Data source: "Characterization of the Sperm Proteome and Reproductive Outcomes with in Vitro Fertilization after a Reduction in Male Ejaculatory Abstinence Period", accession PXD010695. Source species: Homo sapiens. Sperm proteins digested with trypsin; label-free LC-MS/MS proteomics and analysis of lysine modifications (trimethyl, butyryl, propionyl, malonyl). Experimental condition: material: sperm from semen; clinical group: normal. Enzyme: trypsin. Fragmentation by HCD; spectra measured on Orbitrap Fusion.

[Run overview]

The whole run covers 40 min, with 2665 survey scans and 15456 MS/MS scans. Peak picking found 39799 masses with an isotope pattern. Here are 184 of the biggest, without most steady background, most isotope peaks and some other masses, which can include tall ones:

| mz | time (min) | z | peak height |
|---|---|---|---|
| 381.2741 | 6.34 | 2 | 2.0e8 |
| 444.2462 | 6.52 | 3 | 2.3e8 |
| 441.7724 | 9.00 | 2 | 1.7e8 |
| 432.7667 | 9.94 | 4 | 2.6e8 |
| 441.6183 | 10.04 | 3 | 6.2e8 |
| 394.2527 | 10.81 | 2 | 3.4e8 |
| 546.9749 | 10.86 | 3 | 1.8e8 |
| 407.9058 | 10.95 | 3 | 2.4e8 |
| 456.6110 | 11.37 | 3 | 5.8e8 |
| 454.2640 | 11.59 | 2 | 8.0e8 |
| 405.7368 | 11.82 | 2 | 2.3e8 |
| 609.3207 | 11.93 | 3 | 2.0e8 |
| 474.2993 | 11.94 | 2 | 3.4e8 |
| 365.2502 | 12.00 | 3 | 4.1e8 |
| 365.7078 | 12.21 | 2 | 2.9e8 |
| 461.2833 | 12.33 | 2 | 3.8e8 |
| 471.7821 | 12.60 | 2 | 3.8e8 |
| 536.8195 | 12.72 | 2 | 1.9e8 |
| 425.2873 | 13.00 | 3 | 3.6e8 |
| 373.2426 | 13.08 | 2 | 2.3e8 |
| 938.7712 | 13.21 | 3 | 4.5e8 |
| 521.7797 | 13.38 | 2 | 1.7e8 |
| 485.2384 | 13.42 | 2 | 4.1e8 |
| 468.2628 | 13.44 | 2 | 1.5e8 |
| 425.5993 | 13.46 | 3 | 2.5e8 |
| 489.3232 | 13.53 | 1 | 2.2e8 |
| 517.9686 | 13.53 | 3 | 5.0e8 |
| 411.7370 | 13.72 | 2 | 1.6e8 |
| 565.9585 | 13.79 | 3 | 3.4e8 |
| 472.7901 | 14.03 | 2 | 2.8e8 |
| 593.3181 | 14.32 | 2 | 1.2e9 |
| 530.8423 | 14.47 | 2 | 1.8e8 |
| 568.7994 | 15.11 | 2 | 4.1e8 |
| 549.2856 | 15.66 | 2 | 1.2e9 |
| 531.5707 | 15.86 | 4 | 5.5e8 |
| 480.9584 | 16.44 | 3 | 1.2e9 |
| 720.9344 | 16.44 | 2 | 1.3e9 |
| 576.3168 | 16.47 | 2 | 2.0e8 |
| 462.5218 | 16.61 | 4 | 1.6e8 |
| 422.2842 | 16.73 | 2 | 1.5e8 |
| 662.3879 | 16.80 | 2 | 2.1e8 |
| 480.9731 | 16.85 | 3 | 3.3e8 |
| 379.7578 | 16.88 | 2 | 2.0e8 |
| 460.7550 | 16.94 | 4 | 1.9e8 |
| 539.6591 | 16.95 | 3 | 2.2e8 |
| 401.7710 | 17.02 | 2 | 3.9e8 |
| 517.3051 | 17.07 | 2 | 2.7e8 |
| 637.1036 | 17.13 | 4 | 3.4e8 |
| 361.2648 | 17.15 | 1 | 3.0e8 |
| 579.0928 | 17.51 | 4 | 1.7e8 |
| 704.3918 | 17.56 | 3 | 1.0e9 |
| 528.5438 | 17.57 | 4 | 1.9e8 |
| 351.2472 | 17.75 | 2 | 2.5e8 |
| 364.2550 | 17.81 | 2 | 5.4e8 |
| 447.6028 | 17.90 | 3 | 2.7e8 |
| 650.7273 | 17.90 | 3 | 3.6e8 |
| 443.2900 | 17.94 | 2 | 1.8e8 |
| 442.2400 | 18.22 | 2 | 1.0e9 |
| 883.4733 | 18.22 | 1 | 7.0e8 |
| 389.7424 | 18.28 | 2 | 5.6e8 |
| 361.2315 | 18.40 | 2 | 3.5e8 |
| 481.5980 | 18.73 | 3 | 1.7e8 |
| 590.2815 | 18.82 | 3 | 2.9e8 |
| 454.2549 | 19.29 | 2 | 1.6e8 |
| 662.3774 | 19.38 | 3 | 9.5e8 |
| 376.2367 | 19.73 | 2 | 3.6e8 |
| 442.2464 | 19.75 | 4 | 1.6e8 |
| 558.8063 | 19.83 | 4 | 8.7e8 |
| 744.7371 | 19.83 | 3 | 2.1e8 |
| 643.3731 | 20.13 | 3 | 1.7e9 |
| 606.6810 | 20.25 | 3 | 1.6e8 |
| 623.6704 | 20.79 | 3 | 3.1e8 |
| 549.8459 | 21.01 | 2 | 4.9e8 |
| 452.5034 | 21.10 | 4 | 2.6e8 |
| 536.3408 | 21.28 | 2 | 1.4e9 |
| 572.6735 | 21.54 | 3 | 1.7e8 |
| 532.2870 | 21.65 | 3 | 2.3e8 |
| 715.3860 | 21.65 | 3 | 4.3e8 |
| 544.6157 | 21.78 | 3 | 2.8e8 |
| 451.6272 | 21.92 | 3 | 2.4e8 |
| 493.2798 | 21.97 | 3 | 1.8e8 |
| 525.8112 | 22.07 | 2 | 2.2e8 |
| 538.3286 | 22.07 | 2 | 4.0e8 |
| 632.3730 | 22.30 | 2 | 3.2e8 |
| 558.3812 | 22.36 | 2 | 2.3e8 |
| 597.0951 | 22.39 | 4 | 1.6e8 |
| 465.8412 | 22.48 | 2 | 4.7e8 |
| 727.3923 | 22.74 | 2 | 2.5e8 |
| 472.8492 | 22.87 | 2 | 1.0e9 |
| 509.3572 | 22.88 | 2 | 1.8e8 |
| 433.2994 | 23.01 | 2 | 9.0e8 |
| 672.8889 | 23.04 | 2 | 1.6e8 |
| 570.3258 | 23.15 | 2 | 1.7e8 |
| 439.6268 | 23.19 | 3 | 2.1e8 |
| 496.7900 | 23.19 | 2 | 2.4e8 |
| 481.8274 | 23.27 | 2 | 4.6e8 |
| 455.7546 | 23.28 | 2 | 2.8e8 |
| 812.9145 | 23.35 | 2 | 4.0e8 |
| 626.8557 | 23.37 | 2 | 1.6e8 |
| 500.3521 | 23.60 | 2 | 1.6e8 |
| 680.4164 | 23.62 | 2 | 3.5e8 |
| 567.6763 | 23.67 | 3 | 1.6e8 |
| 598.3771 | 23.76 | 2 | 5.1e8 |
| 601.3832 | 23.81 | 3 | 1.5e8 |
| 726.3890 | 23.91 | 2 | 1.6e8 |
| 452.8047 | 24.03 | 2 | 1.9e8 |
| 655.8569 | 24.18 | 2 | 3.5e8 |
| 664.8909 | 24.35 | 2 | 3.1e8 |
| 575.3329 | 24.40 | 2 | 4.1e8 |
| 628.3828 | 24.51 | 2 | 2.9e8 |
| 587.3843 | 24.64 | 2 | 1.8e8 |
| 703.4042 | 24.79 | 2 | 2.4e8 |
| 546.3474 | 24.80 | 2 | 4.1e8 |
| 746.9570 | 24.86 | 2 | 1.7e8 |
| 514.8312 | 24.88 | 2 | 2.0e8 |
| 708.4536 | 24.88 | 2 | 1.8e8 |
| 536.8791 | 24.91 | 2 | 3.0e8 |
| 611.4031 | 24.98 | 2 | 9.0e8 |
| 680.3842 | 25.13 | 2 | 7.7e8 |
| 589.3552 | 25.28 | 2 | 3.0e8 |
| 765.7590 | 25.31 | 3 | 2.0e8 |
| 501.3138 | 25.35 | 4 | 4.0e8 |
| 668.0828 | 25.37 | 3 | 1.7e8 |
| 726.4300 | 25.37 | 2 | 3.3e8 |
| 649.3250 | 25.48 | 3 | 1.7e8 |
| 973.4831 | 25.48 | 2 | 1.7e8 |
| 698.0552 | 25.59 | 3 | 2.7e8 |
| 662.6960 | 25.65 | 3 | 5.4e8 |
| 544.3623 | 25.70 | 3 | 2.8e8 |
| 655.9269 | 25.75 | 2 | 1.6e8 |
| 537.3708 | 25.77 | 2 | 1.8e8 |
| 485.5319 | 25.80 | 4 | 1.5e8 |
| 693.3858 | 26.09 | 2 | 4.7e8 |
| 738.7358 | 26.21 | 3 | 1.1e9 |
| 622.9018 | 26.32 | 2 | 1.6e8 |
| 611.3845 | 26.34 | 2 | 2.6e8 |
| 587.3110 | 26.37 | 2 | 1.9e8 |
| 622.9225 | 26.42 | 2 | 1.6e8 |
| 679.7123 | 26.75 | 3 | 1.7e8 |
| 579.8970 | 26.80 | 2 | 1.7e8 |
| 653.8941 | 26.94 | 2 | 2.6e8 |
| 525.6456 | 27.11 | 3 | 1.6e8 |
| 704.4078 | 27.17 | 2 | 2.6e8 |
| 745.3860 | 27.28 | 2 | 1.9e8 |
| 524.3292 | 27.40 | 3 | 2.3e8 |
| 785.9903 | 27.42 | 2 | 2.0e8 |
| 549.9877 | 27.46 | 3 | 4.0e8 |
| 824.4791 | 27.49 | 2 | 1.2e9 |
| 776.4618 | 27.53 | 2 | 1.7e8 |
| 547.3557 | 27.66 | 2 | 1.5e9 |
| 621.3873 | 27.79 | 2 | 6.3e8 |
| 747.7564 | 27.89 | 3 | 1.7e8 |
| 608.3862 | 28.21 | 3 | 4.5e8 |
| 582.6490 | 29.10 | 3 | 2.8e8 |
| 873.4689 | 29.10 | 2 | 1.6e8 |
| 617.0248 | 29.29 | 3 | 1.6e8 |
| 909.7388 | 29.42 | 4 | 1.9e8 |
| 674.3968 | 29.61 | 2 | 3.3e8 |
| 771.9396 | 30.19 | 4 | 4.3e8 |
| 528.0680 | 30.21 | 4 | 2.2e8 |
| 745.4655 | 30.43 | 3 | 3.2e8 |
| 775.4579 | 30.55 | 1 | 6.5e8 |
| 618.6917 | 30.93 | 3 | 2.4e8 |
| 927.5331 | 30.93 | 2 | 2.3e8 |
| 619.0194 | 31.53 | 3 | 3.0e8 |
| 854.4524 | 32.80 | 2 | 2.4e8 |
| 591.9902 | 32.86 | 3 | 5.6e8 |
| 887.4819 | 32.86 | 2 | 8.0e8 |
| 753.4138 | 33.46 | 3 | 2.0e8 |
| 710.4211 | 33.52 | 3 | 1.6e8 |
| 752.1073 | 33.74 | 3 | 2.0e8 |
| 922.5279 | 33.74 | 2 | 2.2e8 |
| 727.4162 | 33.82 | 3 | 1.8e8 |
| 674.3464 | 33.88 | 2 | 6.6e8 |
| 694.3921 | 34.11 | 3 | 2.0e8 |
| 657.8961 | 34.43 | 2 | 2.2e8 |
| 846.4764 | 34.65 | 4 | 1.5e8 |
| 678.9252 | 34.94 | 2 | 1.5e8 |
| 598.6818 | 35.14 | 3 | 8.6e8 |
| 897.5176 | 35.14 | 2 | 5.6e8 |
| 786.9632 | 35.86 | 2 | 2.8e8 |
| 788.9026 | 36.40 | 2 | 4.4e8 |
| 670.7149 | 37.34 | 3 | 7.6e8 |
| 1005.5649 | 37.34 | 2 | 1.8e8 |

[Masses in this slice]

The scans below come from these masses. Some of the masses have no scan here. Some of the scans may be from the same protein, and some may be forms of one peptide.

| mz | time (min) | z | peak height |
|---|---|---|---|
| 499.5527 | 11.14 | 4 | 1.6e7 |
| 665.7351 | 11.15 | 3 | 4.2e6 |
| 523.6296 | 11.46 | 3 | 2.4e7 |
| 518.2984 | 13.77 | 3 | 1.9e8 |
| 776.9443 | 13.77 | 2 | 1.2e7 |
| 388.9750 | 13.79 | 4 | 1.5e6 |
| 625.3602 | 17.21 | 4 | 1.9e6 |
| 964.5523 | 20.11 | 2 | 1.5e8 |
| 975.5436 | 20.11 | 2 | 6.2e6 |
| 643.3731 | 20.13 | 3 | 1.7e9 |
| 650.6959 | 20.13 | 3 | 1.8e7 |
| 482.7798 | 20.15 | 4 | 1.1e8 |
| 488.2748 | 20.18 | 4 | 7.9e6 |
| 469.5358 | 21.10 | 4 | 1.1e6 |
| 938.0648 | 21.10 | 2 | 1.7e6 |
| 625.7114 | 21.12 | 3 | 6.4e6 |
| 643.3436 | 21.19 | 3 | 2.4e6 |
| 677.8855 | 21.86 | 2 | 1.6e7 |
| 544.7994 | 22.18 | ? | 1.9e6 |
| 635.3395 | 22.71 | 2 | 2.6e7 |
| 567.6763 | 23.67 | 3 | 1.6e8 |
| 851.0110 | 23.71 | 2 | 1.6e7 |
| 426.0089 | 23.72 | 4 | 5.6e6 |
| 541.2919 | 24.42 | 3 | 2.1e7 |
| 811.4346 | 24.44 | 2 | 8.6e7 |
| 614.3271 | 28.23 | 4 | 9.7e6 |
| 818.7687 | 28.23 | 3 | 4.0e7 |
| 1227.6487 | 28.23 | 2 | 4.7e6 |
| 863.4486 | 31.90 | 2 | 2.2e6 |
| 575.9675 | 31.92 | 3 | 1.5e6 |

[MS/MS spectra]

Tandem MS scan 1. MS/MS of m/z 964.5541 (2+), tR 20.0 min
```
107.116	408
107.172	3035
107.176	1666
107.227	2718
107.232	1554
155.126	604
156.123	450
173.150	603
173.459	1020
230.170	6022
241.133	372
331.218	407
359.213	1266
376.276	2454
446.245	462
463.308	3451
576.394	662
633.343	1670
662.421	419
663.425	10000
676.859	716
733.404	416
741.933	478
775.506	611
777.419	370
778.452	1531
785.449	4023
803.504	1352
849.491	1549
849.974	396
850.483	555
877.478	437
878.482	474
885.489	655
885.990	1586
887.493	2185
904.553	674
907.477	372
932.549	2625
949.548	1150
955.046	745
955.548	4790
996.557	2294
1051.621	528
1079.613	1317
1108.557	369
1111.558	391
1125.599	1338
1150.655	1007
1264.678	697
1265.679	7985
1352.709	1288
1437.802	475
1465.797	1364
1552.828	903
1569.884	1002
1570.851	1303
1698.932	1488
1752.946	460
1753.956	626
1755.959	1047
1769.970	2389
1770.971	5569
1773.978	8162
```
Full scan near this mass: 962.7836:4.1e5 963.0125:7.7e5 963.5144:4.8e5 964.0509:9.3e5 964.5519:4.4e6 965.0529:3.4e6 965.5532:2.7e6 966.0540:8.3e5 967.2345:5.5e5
Matches:
1. (+229.16)-ESK(+229.16)EFADSISK(+229.16), probability 99%
Protein: A-kinase anchor protein 4 (AKAP4, Q5JQC9)
Assignments: 376.28: y1, 463.31: y2, 576.39: y3, 663.43: y4, 778.45: y5, 849.49: y6, 996.56: y7, 1125.60: y8, 741.93: y9 2+, 1569.88: y10, 785.45: y10 2+, 359.21: b1, 446.25: b2, 803.50: b3, 932.55: b4, 1079.61: b5, 1150.66: b6, 1265.68: b7, 633.34: b7 2+, 1352.71: b8, 676.86: b8 2+, 1465.80: b9, 733.40: b9 2+, 1552.83: b10, 331.22: a1, 775.51: a3, 904.55: a4, 1051.62: a5, 1437.80: a9, 955.55: p-H2O 2+, 230.17: tag ion

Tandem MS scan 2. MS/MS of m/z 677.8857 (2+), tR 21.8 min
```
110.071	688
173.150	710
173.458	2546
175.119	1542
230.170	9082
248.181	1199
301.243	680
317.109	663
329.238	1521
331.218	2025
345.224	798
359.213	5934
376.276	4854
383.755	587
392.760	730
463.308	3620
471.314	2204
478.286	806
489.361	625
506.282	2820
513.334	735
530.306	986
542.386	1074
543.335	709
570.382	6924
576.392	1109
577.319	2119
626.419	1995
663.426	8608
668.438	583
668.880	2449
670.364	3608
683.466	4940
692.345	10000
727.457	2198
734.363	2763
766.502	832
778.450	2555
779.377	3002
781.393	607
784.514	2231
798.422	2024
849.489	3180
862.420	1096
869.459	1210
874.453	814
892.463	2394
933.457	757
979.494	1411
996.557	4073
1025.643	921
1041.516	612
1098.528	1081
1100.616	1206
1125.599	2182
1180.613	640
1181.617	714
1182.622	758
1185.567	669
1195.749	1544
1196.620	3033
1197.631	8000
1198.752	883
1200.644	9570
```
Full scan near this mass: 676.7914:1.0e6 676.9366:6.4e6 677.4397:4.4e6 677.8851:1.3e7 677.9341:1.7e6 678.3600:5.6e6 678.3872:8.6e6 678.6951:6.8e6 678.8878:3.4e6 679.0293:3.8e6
Relative to scan 1, this peptide measures about 573.34 Da lighter. Recurring here: scan 1's b1, y1, y2, y3, y4, y5, y6 and y7. Shifted by that mass: that scan's b5 to 506.28 (b2 here), b6 to 577.32 (b3 here), b7 to 692.35 (b4 here), b8 to 779.38 (b5 here), b9 to 892.46 (b6 here).
Matches:
1. (+229.16)-EFADSISK(+229.16), probability 99%
Protein: A-kinase anchor protein 4 (AKAP4, Q5JQC9)
Assignments: 376.28: y1, 463.31: y2, 576.39: y3, 663.43: y4, 778.45: y5, 849.49: y6, 996.56: y7, 359.21: b1, 506.28: b2, 577.32: b3, 692.35: b4, 779.38: b5, 892.46: b6, 979.49: b7, 874.45: b6-H2O, 331.22: a1, 478.29: a2, 668.88: p-H2O 2+, 230.17: tag ion

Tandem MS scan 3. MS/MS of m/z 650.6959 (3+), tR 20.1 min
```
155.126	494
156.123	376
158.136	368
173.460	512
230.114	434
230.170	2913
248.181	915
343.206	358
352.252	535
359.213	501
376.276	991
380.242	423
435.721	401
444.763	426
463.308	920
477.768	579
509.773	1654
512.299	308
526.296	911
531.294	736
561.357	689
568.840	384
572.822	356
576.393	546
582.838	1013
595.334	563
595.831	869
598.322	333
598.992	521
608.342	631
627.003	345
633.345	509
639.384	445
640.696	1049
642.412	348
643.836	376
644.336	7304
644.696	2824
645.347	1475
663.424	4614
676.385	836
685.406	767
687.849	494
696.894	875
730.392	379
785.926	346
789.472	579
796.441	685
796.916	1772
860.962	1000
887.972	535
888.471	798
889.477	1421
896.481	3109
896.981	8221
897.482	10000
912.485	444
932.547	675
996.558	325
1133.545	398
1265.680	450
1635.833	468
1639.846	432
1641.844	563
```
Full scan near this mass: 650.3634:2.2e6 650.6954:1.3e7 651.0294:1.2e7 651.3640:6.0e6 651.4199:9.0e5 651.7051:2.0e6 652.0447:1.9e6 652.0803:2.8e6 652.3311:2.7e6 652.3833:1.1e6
Matches: no reliable match

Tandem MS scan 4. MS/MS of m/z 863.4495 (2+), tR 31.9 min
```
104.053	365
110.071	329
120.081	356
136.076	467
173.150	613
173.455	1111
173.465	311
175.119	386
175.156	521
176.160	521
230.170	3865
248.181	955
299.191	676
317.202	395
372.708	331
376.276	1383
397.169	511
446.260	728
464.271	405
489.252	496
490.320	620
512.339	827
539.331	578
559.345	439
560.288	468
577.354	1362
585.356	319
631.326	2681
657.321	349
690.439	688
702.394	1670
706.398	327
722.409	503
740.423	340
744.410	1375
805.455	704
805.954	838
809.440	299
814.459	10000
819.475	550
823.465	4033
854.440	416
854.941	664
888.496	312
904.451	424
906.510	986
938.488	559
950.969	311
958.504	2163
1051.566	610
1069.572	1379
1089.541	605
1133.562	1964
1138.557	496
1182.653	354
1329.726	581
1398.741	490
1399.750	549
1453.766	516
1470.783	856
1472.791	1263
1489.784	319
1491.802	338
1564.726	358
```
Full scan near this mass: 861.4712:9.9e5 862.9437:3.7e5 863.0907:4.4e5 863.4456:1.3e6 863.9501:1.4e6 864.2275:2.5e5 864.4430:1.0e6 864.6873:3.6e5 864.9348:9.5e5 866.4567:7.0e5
Matches:
1. (+229.16)-S(+79.97)FLYSELSNK(+229.16), probability 99%
Protein: A-kinase anchor protein 4 (AKAP4, Q5JQC9)
Assignments: 376.28: y1, 490.32: y2, 577.35: y3, 690.44: y4, 819.48: y5, 906.51: y6, 1069.57: y7, 1182.65: y8, 1329.73: y9, 397.17: b1, 657.32: b3, 888.50: y6-H2O, 446.26: b2-H3PO4, 559.35: b3-H3PO4, 722.41: b4-H3PO4, 809.44: b5-H3PO4, 938.49: b6-H3PO4, 1051.57: b7-H3PO4, 814.46: p-H3PO4 2+, 854.44: p-H2O 2+, 854.94: p-NH3 2+, 120.08: F immonium, 136.08: Y immonium, 230.17: tag ion

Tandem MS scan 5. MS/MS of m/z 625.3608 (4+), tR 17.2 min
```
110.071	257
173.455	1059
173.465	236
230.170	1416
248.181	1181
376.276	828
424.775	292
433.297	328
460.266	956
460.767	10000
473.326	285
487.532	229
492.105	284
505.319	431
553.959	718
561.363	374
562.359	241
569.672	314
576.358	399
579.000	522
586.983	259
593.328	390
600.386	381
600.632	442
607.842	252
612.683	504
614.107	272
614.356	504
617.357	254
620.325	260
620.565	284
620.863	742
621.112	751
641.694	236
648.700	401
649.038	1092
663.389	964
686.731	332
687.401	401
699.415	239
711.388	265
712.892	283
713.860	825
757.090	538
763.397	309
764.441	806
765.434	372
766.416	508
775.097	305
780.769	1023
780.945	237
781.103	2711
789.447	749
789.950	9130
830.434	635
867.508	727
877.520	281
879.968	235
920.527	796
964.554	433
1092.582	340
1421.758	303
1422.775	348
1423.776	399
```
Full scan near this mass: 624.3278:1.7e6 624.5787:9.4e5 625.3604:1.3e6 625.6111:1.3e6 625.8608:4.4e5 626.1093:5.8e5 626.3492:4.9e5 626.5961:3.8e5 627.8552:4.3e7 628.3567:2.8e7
Matches:
1. (+229.16)-MK(+229.16)SDPC(+57.02)K(+229.16)SLTSAEK(+229.16), probability 99%
Protein: A-kinase anchor protein 4 (AKAP4, Q5JQC9)
Assignments: 376.28: y1, 505.32: y2, 576.36: y3, 663.39: y4, 764.44: y5, 877.52: y6, 964.55: y7, 789.95: y10 2+, 920.53: b4, 460.77: b4 2+, 579.00: b9 3+, 612.68: b10 3+, 641.69: b11 3+, 780.95: y10-H2O 2+, 230.17: tag ion

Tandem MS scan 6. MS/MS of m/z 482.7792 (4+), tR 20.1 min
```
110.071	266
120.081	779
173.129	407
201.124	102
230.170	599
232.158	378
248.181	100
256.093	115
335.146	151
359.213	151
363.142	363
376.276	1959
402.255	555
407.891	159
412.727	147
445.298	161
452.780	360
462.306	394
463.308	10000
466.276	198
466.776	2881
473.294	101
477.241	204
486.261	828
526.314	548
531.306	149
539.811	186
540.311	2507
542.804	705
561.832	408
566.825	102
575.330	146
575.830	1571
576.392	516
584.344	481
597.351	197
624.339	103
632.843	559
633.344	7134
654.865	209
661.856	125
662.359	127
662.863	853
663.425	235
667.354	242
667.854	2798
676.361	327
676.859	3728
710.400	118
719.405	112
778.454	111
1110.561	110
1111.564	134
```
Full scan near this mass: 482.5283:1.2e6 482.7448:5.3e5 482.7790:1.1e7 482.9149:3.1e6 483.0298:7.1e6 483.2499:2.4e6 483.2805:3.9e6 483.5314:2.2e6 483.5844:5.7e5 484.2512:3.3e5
Same neutral mass as scan 1, at another charge and at about the same time. Recurring here: that scan's b1, b7 2+, b8 2+, y1, y2, y3, y4 and y5.
Matches:
1. (+229.16)-ESK(+229.16)EFADSISK(+229.16), probability 99%
Protein: A-kinase anchor protein 4 (AKAP4, Q5JQC9)
Assignments: 376.28: y1, 463.31: y2, 232.16: y2 2+, 576.39: y3, 663.43: y4, 778.45: y5, 359.21: b1, 402.26: b3 2+, 466.78: b4 2+, 540.31: b5 2+, 575.83: b6 2+, 633.34: b7 2+, 676.86: b8 2+, 445.30: y2-H2O, 531.31: b5-H2O 2+, 566.83: b6-H2O 2+, 624.34: b7-H2O 2+, 667.85: b8-H2O 2+, 173.13: int SI-CO, 201.12: int SI, 120.08: F immonium, 230.17: tag ion

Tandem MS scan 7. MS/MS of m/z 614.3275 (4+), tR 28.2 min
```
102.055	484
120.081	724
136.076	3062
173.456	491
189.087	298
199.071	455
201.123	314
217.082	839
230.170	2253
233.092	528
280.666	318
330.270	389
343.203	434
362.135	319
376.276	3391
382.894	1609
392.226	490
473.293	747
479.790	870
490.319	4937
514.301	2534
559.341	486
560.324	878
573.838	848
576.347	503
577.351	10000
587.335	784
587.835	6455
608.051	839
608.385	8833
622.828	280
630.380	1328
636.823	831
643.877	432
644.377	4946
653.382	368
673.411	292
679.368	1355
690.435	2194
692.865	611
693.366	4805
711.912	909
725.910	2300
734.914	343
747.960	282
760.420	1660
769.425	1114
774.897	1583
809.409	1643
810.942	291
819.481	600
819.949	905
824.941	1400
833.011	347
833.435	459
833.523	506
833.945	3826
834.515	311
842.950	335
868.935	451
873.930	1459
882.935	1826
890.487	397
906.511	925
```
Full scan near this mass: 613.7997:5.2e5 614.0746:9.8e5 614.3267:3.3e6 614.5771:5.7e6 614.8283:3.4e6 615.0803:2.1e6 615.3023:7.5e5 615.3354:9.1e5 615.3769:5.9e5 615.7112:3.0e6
Compared with scan 4, this peptide measures about 728.40 Da heavier. Shared peaks include that scan's y1, y2, y3, y4, y5 and y6.
Matches:
1. (+229.16)-EGGQK(+229.16)S(+79.97)FLYSELSNK(+229.16), probability 95%
Protein: A-kinase anchor protein 4 (AKAP4, Q5JQC9)
Assignments: 376.28: y1, 490.32: y2, 577.35: y3, 690.44: y4, 819.48: y5, 906.51: y6, 479.79: b5 2+, 636.82: b7 2+, 693.37: b8 2+, 774.90: b9 2+, 882.94: b11 2+, 473.29: y2-NH3, 559.34: y3-H2O, 560.32: y3-NH3, 280.67: y3-NH3 2+, 673.41: y4-NH3, 514.30: b6-H3PO4 2+, 587.84: b7-H3PO4 2+, 644.38: b8-H3PO4 2+, 725.91: b9-H3PO4 2+, 769.43: b10-H3PO4 2+, 809.41: b10-H2O 2+, 833.95: b11-H3PO4 2+, 873.93: b11-H2O 2+, 890.49: b12-H3PO4 2+, 189.09: int SE-CO, 199.07: int SE-H2O, 201.12: int LS, 217.08: int SE, 102.06: E immonium, 120.08: F immonium, 136.08: Y immonium, 230.17: tag ion

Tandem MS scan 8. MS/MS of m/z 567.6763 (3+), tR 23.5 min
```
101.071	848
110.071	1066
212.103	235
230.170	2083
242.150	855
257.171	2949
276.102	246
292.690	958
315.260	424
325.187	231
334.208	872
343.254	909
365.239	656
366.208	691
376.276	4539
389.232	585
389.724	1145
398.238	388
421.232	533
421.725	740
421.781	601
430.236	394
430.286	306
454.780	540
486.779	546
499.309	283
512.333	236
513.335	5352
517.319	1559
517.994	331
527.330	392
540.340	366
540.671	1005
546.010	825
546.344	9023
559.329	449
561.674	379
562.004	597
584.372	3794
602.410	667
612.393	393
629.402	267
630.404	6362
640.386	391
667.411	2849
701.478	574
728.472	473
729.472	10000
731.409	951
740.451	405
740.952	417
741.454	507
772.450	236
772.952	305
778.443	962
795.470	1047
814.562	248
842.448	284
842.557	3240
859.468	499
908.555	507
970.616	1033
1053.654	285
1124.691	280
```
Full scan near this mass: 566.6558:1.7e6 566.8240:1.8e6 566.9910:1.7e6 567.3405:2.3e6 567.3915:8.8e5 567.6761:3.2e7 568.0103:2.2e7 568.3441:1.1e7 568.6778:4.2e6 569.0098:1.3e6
Matches:
1. (+229.16)-LSSLVIQM(+15.99)AHK(+229.16), probability 99%
Protein: A-kinase anchor protein 4 (AKAP4, Q5JQC9)
Assignments: 376.28: y1, 513.34: y2, 257.17: y2 2+, 584.37: y3, 292.69: y3 2+, 731.41: y4, 366.21: y4 2+, 859.47: y5, 430.24: y5 2+, 486.78: y6 2+, 343.25: b1, 430.29: b2, 517.32: b3, 630.40: b4, 729.47: b5, 842.56: b6, 970.62: b7, 667.41: y4-CH4SO, 334.21: y4-CH4SO 2+, 795.47: y5-CH4SO, 842.45: y5-NH3, 398.24: y5-CH4SO 2+, 421.73: y5-NH3 2+, 908.56: y6-CH4SO, 454.78: y6-CH4SO 2+, 499.31: b3-H2O, 612.39: b4-H2O, 1053.65: b8-CH4SO, 1124.69: b9-CH4SO, 315.26: a1, 602.41: a4, 701.48: a5, 814.56: a6, 546.34: p-CH4SO 3+, 561.67: p-H2O 3+, 562.00: p-NH3 3+, 242.15: int IQ, 276.10: int QM(+15.99), 101.07: Q immonium, 110.07: H immonium, 230.17: tag ion

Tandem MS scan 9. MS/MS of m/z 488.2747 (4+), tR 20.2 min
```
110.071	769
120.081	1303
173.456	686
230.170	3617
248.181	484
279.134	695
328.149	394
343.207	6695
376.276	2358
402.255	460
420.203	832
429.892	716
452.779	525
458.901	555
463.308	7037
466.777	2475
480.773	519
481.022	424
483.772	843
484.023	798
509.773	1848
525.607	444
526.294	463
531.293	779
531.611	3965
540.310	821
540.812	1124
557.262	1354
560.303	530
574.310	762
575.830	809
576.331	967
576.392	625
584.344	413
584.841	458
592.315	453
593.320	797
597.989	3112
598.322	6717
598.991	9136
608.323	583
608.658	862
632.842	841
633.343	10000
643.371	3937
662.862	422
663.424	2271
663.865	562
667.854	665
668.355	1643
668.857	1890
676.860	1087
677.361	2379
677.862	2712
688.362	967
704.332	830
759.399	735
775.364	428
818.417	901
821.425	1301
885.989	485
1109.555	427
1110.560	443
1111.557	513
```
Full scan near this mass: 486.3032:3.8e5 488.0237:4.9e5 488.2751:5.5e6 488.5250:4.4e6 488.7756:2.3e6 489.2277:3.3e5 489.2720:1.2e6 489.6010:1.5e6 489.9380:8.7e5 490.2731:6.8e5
Against scan 1, the neutral mass is about 21.98 Da heavier. Recurring here: that scan's y1, y2, y3 and y4.
Matches:
1. (+229.16)-ESK(+229.16)EFADSISK(+229.16) plus a sodium ion in place of a proton (+21.982 Da), site not determined, probability 90%
Protein: A-kinase anchor protein 4 (AKAP4, Q5JQC9)
Assignments: 376.28: y1, 463.31: y2, 576.39: y3, 663.42: y4, 509.77: y7 2+, 531.29: y10 3+, 402.26: b3 2+, 466.78: b4 2+, 540.31: b5 2+, 575.83: b6 2+, 483.77: p-H2O 4+, 484.02: p-NH3 4+, 120.08: F immonium, 230.17: tag ion, 576.33: b6 2+ 13C

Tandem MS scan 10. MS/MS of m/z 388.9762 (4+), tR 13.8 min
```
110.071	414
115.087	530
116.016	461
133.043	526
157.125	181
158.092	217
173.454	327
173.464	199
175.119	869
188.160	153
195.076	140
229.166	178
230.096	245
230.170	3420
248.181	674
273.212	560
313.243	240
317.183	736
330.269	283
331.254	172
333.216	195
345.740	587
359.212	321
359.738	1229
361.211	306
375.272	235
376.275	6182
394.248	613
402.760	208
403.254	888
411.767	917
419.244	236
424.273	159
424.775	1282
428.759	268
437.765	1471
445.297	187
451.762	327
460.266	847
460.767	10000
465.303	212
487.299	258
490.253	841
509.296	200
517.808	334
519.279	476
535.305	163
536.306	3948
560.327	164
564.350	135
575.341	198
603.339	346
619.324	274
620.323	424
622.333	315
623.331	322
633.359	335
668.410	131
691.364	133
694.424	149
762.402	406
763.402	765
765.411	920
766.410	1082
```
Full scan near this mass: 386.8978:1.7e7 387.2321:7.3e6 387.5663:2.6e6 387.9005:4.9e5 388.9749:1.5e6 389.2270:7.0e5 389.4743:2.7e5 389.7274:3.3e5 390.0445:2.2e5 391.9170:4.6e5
Compared with scan 5, this peptide measures about 945.54 Da lighter. Recurring here: scan 5's b4 2+ and y1. Shifted by that mass, divided by the ion's charge: that scan's y10 2+ to 317.18 (y3 2+ here).
Matches:
1. (+229.16)-MK(+229.16)SDPC(+57.02)K(+229.16), probability 99%
Protein: A-kinase anchor protein 4 (AKAP4, Q5JQC9)
Assignments: 376.28: y1, 536.31: y2, 633.36: y3, 317.18: y3 2+, 361.21: b1, 359.74: b2 2+, 403.25: b3 2+, 460.77: b4 2+, 509.30: b5 2+, 519.28: y2-NH3, 394.25: b3-H2O 2+, 451.76: b4-H2O 2+, 333.22: a1, 445.30: int K(+229.16)S, 560.33: int K(+229.16)SD, 133.04: C(cam) immonium, 230.17: tag ion

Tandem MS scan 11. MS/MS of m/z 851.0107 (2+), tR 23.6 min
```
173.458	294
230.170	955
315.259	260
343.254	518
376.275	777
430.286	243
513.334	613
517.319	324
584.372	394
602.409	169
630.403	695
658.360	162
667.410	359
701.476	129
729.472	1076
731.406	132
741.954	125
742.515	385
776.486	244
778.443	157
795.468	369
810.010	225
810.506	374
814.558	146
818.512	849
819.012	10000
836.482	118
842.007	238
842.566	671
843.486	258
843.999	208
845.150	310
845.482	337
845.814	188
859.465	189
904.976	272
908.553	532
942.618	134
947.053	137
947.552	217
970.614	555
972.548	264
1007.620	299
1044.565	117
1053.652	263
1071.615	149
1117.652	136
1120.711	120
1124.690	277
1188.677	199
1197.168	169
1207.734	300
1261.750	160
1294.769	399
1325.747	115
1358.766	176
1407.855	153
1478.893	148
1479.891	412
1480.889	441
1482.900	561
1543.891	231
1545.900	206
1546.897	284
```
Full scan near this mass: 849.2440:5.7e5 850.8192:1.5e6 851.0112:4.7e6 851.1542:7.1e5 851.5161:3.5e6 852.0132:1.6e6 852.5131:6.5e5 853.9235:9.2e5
The same neutral mass as scan 8, at another charge and at about the same time. Shared peaks include scan 8's b4, b5, b7, y1, y2, y3, y4 and y5.
Matches:
1. (+229.16)-LSSLVIQM(+15.99)AHK(+229.16), probability 99%
Protein: A-kinase anchor protein 4 (AKAP4, Q5JQC9)
Assignments: 376.28: y1, 513.33: y2, 584.37: y3, 731.41: y4, 859.47: y5, 972.55: y6, 1071.62: y7, 1358.77: y10, 343.25: b1, 430.29: b2, 517.32: b3, 630.40: b4, 729.47: b5, 970.61: b7, 1117.65: b8, 1188.68: b9, 1325.75: b10, 667.41: y4-CH4SO, 795.47: y5-CH4SO, 908.55: y6-CH4SO, 1007.62: y7-CH4SO, 1120.71: y8-CH4SO, 1207.73: y9-CH4SO, 1294.77: y10-CH4SO, 1053.65: b8-CH4SO, 1124.69: b9-CH4SO, 1261.75: b10-CH4SO, 315.26: a1, 602.41: a4, 701.48: a5, 942.62: a7, 819.01: p-CH4SO 2+, 842.01: p-H2O 2+, 230.17: tag ion

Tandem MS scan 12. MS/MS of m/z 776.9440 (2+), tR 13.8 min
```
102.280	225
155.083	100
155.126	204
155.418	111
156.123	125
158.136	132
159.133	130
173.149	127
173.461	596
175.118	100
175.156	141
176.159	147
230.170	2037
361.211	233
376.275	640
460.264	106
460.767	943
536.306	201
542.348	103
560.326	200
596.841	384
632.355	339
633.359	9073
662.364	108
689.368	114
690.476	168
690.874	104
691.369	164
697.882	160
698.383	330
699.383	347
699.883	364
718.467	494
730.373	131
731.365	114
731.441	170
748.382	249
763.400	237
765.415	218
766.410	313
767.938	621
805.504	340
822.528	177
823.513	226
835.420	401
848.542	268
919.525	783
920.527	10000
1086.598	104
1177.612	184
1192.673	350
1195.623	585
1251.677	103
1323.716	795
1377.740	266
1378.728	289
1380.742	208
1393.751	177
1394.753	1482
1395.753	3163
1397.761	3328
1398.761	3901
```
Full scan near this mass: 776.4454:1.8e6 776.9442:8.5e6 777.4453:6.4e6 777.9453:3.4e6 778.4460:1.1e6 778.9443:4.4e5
The same neutral mass as scan 10, in a different charge state and at about the same time. Recurring here: that scan's b1, b4 2+, y1, y2 and y3.
Matches:
1. (+229.16)-MK(+229.16)SDPC(+57.02)K(+229.16), probability 99%
Protein: A-kinase anchor protein 4 (AKAP4, Q5JQC9)
Assignments: 376.28: y1, 536.31: y2, 633.36: y3, 748.38: y4, 835.42: y5, 1192.67: y6, 596.84: y6 2+, 361.21: b1, 718.47: b2, 805.50: b3, 920.53: b4, 460.77: b4 2+, 1177.61: b6, 730.37: y4-H2O, 731.37: y4-NH3, 690.48: a2, 767.94: p-H2O 2+, 560.33: int K(+229.16)SD, 230.17: tag ion

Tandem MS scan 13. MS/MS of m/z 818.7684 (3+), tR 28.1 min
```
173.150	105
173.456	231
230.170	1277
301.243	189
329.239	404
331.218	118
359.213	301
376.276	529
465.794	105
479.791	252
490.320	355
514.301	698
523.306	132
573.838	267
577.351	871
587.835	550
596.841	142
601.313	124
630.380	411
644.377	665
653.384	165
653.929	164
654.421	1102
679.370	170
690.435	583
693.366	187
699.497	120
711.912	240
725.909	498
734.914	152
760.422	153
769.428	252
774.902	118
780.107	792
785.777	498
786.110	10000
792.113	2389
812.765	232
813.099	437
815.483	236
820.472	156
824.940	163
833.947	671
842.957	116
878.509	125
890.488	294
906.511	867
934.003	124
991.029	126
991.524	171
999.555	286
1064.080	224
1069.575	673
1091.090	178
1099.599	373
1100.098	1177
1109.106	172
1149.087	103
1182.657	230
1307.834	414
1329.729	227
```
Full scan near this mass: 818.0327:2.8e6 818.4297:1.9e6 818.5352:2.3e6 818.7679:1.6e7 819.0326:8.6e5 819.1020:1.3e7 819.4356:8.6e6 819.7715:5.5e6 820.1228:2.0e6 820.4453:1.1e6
The same neutral mass as scan 7, in a different charge state and at about the same time. Shared peaks include scan 7's b5 2+, b8 2+, b9 2+, y1, y2, y3, y4 and y6.
Matches:
1. (+229.16)-EGGQK(+229.16)S(+79.97)FLYSELSNK(+229.16), probability 99%
Protein: A-kinase anchor protein 4 (AKAP4, Q5JQC9)
Assignments: 376.28: y1, 490.32: y2, 577.35: y3, 690.44: y4, 906.51: y6, 1069.58: y7, 1182.66: y8, 1329.73: y9, 991.52: y12 2+, 359.21: b1, 601.31: b4, 479.79: b5 2+, 693.37: b8 2+, 774.90: b9 2+, 878.51: y11-H3PO4 2+, 999.56: y14-H3PO4 2+, 514.30: b6-H3PO4 2+, 587.84: b7-H3PO4 2+, 644.38: b8-H3PO4 2+, 725.91: b9-H3PO4 2+, 769.43: b10-H3PO4 2+, 833.95: b11-H3PO4 2+, 890.49: b12-H3PO4 2+, 934.00: b13-H3PO4 2+, 991.03: b14-H3PO4 2+, 331.22: a1, 786.11: p-H3PO4 3+, 812.77: p-H2O 3+, 813.10: p-NH3 3+, 230.17: tag ion

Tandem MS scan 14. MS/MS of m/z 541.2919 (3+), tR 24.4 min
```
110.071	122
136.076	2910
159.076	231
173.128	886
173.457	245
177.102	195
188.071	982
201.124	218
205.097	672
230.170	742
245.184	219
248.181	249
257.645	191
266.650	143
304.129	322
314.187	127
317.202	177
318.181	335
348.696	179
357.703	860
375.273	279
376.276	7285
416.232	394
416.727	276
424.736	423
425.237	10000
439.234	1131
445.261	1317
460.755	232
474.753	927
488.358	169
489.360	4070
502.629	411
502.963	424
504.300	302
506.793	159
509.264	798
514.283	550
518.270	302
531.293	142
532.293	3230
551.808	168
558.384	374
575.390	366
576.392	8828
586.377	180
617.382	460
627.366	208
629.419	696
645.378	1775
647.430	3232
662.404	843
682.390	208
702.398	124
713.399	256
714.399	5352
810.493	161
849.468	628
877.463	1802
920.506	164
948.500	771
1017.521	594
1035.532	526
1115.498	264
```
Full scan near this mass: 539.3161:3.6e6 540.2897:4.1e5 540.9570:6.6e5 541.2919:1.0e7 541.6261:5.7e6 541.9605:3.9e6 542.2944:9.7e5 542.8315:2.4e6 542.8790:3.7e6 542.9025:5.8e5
Matches:
1. (+229.16)-SQSLS(+79.97)YASLK(+229.16), probability 99%
Protein: A-kinase anchor protein 4 (AKAP4, Q5JQC9)
Assignments: 376.28: y1, 489.36: y2, 245.18: y2 2+, 576.39: y3, 647.43: y4, 810.49: y5, 317.20: b1, 445.26: b2, 532.29: b3, 645.38: b4, 558.38: y3-H2O, 629.42: y4-H2O, 514.28: b3-H2O, 627.37: b4-H2O, 714.40: b5-H3PO4, 877.46: b6-H3PO4, 948.50: b7-H3PO4, 1035.53: b8-H3PO4, 1115.50: b8-H2O, 504.30: a3, 617.38: a4, 159.08: int AS, 173.13: int SL-CO, 201.12: int SL, 136.08: Y immonium, 230.17: tag ion

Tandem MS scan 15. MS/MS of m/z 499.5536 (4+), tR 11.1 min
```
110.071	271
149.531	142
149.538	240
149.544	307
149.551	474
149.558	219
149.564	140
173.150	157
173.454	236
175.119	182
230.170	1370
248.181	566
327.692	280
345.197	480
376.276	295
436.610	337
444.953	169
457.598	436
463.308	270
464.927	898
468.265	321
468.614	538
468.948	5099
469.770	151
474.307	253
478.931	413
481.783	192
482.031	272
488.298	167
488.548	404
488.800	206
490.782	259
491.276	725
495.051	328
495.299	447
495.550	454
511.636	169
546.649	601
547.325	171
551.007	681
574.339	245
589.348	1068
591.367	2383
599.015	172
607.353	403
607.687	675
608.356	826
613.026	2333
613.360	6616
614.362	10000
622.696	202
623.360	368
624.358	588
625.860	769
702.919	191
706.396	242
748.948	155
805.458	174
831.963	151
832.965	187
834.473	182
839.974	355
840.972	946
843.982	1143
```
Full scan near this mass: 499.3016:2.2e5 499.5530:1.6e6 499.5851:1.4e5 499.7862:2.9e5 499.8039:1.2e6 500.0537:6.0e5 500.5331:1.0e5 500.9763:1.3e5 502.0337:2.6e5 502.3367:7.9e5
Matches:
1. (+229.16)-DTEK(+229.16)K(+229.16)DQSK(+229.16), probability 98%
Protein: A-kinase anchor protein 4 (AKAP4, Q5JQC9)
Assignments: 376.28: y1, 463.31: y2, 591.37: y3, 706.40: y4, 474.31: y6 3+, 551.01: y8 3+, 345.20: b1, 702.92: b6 2+, 468.95: b6 3+, 511.64: b7 3+, 574.34: y3-NH3, 495.05: p-H2O 4+, 495.30: p-NH3 4+, 230.17: tag ion, 495.55: p-NH3 4+ 13C

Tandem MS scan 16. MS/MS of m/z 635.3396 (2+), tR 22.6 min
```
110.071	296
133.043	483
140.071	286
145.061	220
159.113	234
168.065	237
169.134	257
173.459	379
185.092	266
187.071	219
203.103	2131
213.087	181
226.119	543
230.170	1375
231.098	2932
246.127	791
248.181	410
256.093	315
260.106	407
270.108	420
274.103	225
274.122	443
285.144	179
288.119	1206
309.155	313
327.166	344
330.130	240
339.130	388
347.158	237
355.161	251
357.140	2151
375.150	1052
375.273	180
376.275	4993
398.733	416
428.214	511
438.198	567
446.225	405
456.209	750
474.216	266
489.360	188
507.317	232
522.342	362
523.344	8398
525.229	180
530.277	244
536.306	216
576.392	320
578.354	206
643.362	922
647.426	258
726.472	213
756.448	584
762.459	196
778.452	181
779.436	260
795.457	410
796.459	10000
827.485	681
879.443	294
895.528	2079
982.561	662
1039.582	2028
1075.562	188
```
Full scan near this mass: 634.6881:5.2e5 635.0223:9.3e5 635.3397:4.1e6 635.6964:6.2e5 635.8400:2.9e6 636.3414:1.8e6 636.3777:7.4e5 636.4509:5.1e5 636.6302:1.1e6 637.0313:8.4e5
Matches:
1. TEGSVC(+57.02)LFK(+229.16), probability 99%
Protein: A-kinase anchor protein 4 (AKAP4, Q5JQC9)
Assignments: 376.28: y1, 523.34: y2, 796.46: y4, 398.73: y4 2+, 895.53: y5, 982.56: y6, 1039.58: y7, 231.10: b2, 288.12: b3, 375.15: b4, 474.22: b5, 778.45: y4-H2O, 779.44: y4-NH3, 213.09: b2-H2O, 270.11: b3-H2O, 357.14: b4-H2O, 456.21: b5-H2O, 203.10: a2, 347.16: a4, 446.23: a5, 145.06: int GS, 187.07: int EG, 246.13: int C(+57.02)L-CO, 256.09: int EGS-H2O, 260.11: int VC(+57.02), 274.10: int EGS, 274.12: int C(+57.02)L, 133.04: C(cam) immonium, 230.17: tag ion

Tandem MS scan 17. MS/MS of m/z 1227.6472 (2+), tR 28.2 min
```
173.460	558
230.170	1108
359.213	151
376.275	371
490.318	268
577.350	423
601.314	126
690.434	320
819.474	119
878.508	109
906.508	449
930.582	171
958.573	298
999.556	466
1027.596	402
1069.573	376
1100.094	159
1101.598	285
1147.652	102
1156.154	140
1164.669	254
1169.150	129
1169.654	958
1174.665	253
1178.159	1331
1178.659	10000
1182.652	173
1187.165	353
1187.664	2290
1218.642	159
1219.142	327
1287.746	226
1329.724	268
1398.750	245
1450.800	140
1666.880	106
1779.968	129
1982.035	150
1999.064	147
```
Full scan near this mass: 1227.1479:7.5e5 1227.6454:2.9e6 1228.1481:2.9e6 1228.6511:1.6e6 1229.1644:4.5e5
The same neutral mass as scan 7, at another charge and at about the same time. The peaks in common include that scan's y1, y2, y3, y4, y5 and y6.
Matches:
1. (+229.16)-EGGQK(+229.16)S(+79.97)FLYSELSNK(+229.16), probability 99%
Protein: A-kinase anchor protein 4 (AKAP4, Q5JQC9)
Assignments: 376.28: y1, 490.32: y2, 577.35: y3, 690.43: y4, 819.47: y5, 906.51: y6, 1069.57: y7, 1182.65: y8, 1329.72: y9, 1982.04: y12, 359.21: b1, 601.31: b4, 958.57: b5, 1398.75: y10-H3PO4, 878.51: y11-H3PO4 2+, 999.56: y14-H3PO4 2+, 1027.60: b6-H3PO4, 1174.67: b7-H3PO4, 1287.75: b8-H3PO4, 1450.80: b9-H3PO4, 1666.88: b11-H3PO4, 1779.97: b12-H3PO4, 930.58: a5, 1178.66: p-H3PO4 2+, 1218.64: p-H2O 2+, 1219.14: p-NH3 2+, 230.17: tag ion

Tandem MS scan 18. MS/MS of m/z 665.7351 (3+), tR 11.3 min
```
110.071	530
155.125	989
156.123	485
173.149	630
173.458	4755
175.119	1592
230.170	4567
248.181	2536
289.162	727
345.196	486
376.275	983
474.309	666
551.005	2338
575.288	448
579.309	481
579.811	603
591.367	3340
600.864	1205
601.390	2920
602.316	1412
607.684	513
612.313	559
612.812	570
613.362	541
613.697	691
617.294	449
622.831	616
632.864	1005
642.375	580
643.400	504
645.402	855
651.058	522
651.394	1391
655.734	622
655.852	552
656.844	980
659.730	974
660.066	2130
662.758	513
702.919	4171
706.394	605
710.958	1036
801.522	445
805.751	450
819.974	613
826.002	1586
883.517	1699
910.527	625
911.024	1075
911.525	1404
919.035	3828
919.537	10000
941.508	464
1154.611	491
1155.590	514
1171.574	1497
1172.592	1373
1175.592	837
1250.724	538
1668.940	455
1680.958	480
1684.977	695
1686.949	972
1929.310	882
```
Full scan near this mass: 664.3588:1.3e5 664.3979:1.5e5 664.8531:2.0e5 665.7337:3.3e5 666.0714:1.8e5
The same neutral mass as scan 15, in a different charge state and at about the same time. The peaks in common include scan 15's b1, b6 2+, y1, y3, y4, y6 3+ and y8 3+.
Matches:
1. (+229.16)-DTEK(+229.16)K(+229.16)DQSK(+229.16), probability 98%
Protein: A-kinase anchor protein 4 (AKAP4, Q5JQC9)
Assignments: 376.28: y1, 591.37: y3, 706.39: y4, 710.96: y6 2+, 474.31: y6 3+, 826.00: y8 2+, 551.01: y8 3+, 345.20: b1, 575.29: b3, 645.40: b5 2+, 702.92: b6 2+, 659.73: p-H2O 3+, 660.07: p-NH3 3+, 230.17: tag ion

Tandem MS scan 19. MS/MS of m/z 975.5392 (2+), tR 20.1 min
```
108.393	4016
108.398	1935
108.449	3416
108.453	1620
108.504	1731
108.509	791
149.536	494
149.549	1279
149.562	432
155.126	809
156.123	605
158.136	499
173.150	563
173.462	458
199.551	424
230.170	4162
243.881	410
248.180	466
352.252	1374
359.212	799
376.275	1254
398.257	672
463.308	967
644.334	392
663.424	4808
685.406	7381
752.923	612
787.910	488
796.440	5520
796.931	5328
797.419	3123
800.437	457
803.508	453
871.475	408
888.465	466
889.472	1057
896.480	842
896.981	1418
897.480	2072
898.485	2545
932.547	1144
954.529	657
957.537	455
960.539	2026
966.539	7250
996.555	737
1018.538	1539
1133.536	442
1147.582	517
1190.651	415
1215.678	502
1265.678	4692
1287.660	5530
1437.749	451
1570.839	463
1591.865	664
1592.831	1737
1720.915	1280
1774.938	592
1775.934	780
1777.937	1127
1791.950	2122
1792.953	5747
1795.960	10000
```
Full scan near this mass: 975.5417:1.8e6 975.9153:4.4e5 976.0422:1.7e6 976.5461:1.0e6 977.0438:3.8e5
Same neutral mass as scan 9, in a different charge state and at about the same time. The peaks in common include that scan's y1, y2 and y4.
Matches:
1. (+229.16)-ESK(+229.16)EFADSISK(+229.16) and a sodium ion in place of a proton (+21.982 Da), position not fixed by the fragments, probability 90%
Protein: A-kinase anchor protein 4 (AKAP4, Q5JQC9)
Assignments: 376.28: y1, 463.31: y2, 663.42: y4, 800.44: y5, 871.48: y6, 1018.54: y7, 1147.58: y8, 752.92: y9 2+, 1591.87: y10, 796.44: y10 2+, 359.21: b1, 803.51: b3, 932.55: b4, 1287.66: b7, 644.33: b7 2+, 787.91: b10 2+, 966.54: p-H2O 2+, 230.17: tag ion

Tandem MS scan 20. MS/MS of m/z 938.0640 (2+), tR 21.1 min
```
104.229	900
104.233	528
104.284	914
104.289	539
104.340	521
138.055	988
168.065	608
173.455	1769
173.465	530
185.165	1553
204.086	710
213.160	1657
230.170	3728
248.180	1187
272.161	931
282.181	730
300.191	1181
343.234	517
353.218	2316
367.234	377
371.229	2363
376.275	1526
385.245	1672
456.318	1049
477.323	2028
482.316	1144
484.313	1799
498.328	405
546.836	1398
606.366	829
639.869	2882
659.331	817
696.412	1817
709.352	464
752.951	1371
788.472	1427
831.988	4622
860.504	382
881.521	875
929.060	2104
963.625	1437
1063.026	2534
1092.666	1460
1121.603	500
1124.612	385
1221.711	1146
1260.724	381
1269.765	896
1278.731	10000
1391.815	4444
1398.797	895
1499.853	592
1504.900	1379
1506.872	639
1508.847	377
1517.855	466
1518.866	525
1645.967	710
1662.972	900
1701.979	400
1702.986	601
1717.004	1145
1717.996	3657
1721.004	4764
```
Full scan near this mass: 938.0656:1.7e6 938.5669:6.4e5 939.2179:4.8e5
Matches:
1. LVSALIGEEK(+229.16)ETK(+229.16), probability 99%
Protein: A-kinase anchor protein 4 (AKAP4, Q5JQC9)
Assignments: 376.28: y1, 477.32: y2, 606.37: y3, 963.63: y4, 1092.67: y5, 1221.71: y6, 1278.73: y7, 639.87: y7 2+, 1391.82: y8, 696.41: y8 2+, 1504.90: y9, 752.95: y9 2+, 788.47: y10 2+, 1662.97: y11, 831.99: y11 2+, 881.52: y12 2+, 213.16: b2, 300.19: b3, 371.23: b4, 484.31: b5, 1269.77: b10, 1398.80: b11, 1499.85: b12, 1260.72: y7-H2O, 282.18: b3-H2O, 353.22: b4-H2O, 185.17: a2, 343.23: a4, 456.32: a5, 929.06: p-H2O 2+, 272.16: int SAL, 385.25: int SALI, 230.17: tag ion

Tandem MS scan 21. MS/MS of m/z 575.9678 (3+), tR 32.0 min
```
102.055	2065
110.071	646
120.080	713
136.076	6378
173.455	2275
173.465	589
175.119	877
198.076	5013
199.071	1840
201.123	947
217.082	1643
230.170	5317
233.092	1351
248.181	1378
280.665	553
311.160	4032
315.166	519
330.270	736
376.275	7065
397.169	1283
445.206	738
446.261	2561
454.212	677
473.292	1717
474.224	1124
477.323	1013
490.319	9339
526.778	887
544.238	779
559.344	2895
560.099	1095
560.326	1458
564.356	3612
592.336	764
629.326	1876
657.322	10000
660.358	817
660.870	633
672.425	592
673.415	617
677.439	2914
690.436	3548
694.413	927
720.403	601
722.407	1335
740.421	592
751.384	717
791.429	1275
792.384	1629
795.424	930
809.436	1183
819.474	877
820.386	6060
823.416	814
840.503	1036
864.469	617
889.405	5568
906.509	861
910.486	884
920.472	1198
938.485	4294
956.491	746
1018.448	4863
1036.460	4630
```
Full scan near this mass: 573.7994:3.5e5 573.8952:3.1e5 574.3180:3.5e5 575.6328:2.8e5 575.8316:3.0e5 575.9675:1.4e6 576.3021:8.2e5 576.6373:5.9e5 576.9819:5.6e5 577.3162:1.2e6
Matches: unknown

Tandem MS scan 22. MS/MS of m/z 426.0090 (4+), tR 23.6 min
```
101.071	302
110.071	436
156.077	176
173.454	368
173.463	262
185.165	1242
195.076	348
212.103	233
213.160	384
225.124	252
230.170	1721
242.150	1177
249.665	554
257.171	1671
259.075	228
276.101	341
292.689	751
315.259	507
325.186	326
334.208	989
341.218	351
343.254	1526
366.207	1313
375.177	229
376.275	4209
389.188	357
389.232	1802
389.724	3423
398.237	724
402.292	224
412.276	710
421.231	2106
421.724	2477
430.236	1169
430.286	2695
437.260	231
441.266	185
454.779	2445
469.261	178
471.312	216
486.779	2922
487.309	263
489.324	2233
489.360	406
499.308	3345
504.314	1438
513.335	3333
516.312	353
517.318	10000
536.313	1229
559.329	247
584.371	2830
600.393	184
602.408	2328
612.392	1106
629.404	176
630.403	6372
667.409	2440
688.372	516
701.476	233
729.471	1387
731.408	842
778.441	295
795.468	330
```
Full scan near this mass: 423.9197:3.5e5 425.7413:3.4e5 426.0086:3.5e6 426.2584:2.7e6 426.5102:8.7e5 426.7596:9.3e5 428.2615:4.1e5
Same neutral mass as scan 11, at another charge and at about the same time. The peaks in common include that scan's b2, b3, b4, b5, y1, y2, y3 and y4.
Matches:
1. (+229.16)-LSSLVIQM(+15.99)AHK(+229.16), probability 99%
Protein: A-kinase anchor protein 4 (AKAP4, Q5JQC9)
Assignments: 376.28: y1, 513.34: y2, 257.17: y2 2+, 584.37: y3, 292.69: y3 2+, 731.41: y4, 366.21: y4 2+, 430.24: y5 2+, 486.78: y6 2+, 536.31: y7 2+, 343.25: b1, 430.29: b2, 517.32: b3, 630.40: b4, 729.47: b5, 667.41: y4-CH4SO, 334.21: y4-CH4SO 2+, 795.47: y5-CH4SO, 398.24: y5-CH4SO 2+, 421.72: y5-NH3 2+, 454.78: y6-CH4SO 2+, 504.31: y7-CH4SO 2+, 412.28: b2-H2O, 499.31: b3-H2O, 612.39: b4-H2O, 315.26: a1, 402.29: a2, 489.32: a3, 602.41: a4, 701.48: a5, 185.17: int LV-CO, 213.16: int LV, 242.15: int IQ, 276.10: int QM(+15.99), 341.22: int VIQ, 389.19: int IQM(+15.99), 101.07: Q immonium, 110.07: H immonium, 230.17: tag ion

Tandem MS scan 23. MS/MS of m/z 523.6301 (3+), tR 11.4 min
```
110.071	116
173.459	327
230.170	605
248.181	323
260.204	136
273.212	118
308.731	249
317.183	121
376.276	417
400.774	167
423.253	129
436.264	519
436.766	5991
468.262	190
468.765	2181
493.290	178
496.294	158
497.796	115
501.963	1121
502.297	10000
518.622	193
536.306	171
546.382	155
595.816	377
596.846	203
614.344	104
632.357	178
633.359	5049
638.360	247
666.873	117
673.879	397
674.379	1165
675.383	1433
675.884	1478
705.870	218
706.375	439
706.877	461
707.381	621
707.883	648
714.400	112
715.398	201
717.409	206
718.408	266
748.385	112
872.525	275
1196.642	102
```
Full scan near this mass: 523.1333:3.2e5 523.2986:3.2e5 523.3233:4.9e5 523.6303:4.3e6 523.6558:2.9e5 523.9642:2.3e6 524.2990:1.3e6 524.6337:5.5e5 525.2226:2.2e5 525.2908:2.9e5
Relative to scan 10, the neutral mass is about 15.99 Da heavier. Recurring here: scan 10's y1, y2, y3 and y3 2+. Moved by the same mass, divided by the ion's charge: scan 10's b4 2+ to 468.77.
Matches:
1. (+229.16)-M(+15.99)K(+229.16)SDPC(+57.02)K(+229.16), probability 99%
Protein: A-kinase anchor protein 4 (AKAP4, Q5JQC9)
Assignments: 376.28: y1, 536.31: y2, 633.36: y3, 317.18: y3 2+, 748.39: y4, 596.85: y6 2+, 468.77: b4 2+, 872.53: b4-CH4SO, 502.30: p-CH4SO 3+, 230.17: tag ion

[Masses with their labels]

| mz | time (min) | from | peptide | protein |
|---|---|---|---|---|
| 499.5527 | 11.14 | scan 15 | (+229.16)-DTEK(+229.16)K(+229.16)DQSK(+229.16) | AKAP4 |
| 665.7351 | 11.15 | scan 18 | (+229.16)-DTEK(+229.16)K(+229.16)DQSK(+229.16) | AKAP4 |
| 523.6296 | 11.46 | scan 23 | (+229.16)-M(+15.99)K(+229.16)SDPC(+57.02)K(+229.16) | AKAP4 |
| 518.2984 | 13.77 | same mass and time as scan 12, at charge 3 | (+229.16)-MK(+229.16)SDPC(+57.02)K(+229.16) | AKAP4 |
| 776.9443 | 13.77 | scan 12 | (+229.16)-MK(+229.16)SDPC(+57.02)K(+229.16) | AKAP4 |
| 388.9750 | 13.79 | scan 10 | (+229.16)-MK(+229.16)SDPC(+57.02)K(+229.16) | AKAP4 |
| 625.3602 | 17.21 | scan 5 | (+229.16)-MK(+229.16)SDPC(+57.02)K(+229.16)SLTSAEK(+229.16) | AKAP4 |
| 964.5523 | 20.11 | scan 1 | (+229.16)-ESK(+229.16)EFADSISK(+229.16) | AKAP4 |
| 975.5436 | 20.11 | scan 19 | (+229.16)-ESK(+229.16)EFADSISK(+229.16) and a sodium ion in place of a proton (+21.982 Da), position not fixed by the fragments | AKAP4 |
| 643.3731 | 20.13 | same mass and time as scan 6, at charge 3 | (+229.16)-ESK(+229.16)EFADSISK(+229.16) | AKAP4 |
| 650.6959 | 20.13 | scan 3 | unassigned | - |
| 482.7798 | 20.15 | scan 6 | (+229.16)-ESK(+229.16)EFADSISK(+229.16) | AKAP4 |
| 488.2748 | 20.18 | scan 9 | (+229.16)-ESK(+229.16)EFADSISK(+229.16) plus a sodium ion in place of a proton (+21.982 Da), site not determined | AKAP4 |
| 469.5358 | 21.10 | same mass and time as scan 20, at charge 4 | LVSALIGEEK(+229.16)ETK(+229.16) | AKAP4 |
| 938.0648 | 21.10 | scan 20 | LVSALIGEEK(+229.16)ETK(+229.16) | AKAP4 |
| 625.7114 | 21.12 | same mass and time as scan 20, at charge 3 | LVSALIGEEK(+229.16)ETK(+229.16) | AKAP4 |
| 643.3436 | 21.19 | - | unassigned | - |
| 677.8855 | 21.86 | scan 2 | (+229.16)-EFADSISK(+229.16) | AKAP4 |
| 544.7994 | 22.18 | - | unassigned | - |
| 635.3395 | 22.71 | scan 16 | TEGSVC(+57.02)LFK(+229.16) | AKAP4 |
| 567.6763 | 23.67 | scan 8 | (+229.16)-LSSLVIQM(+15.99)AHK(+229.16) | AKAP4 |
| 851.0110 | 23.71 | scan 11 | (+229.16)-LSSLVIQM(+15.99)AHK(+229.16) | AKAP4 |
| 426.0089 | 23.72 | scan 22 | (+229.16)-LSSLVIQM(+15.99)AHK(+229.16) | AKAP4 |
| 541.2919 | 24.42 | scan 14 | (+229.16)-SQSLS(+79.97)YASLK(+229.16) | AKAP4 |
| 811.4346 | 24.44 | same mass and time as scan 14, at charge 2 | (+229.16)-SQSLS(+79.97)YASLK(+229.16) | AKAP4 |
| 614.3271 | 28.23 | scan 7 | (+229.16)-EGGQK(+229.16)S(+79.97)FLYSELSNK(+229.16) | AKAP4 |
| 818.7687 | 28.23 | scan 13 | (+229.16)-EGGQK(+229.16)S(+79.97)FLYSELSNK(+229.16) | AKAP4 |
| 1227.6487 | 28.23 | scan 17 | (+229.16)-EGGQK(+229.16)S(+79.97)FLYSELSNK(+229.16) | AKAP4 |
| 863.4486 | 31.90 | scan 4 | (+229.16)-S(+79.97)FLYSELSNK(+229.16) | AKAP4 |
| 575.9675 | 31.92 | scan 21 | unassigned | - |

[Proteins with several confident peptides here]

- Scans 1, 2, 4, 5, 6, 7, 8, 9, 10, 11, 12, 13, 14, 15, 16, 17, 18, 19, 20, 22 and 23: 11 peptides of A-kinase anchor protein 4 (AKAP4, Q5JQC9). These scans cover residues 84-101, 224-234, 295-309, 321-331, 430-452 and 482-495 of its 854 residues.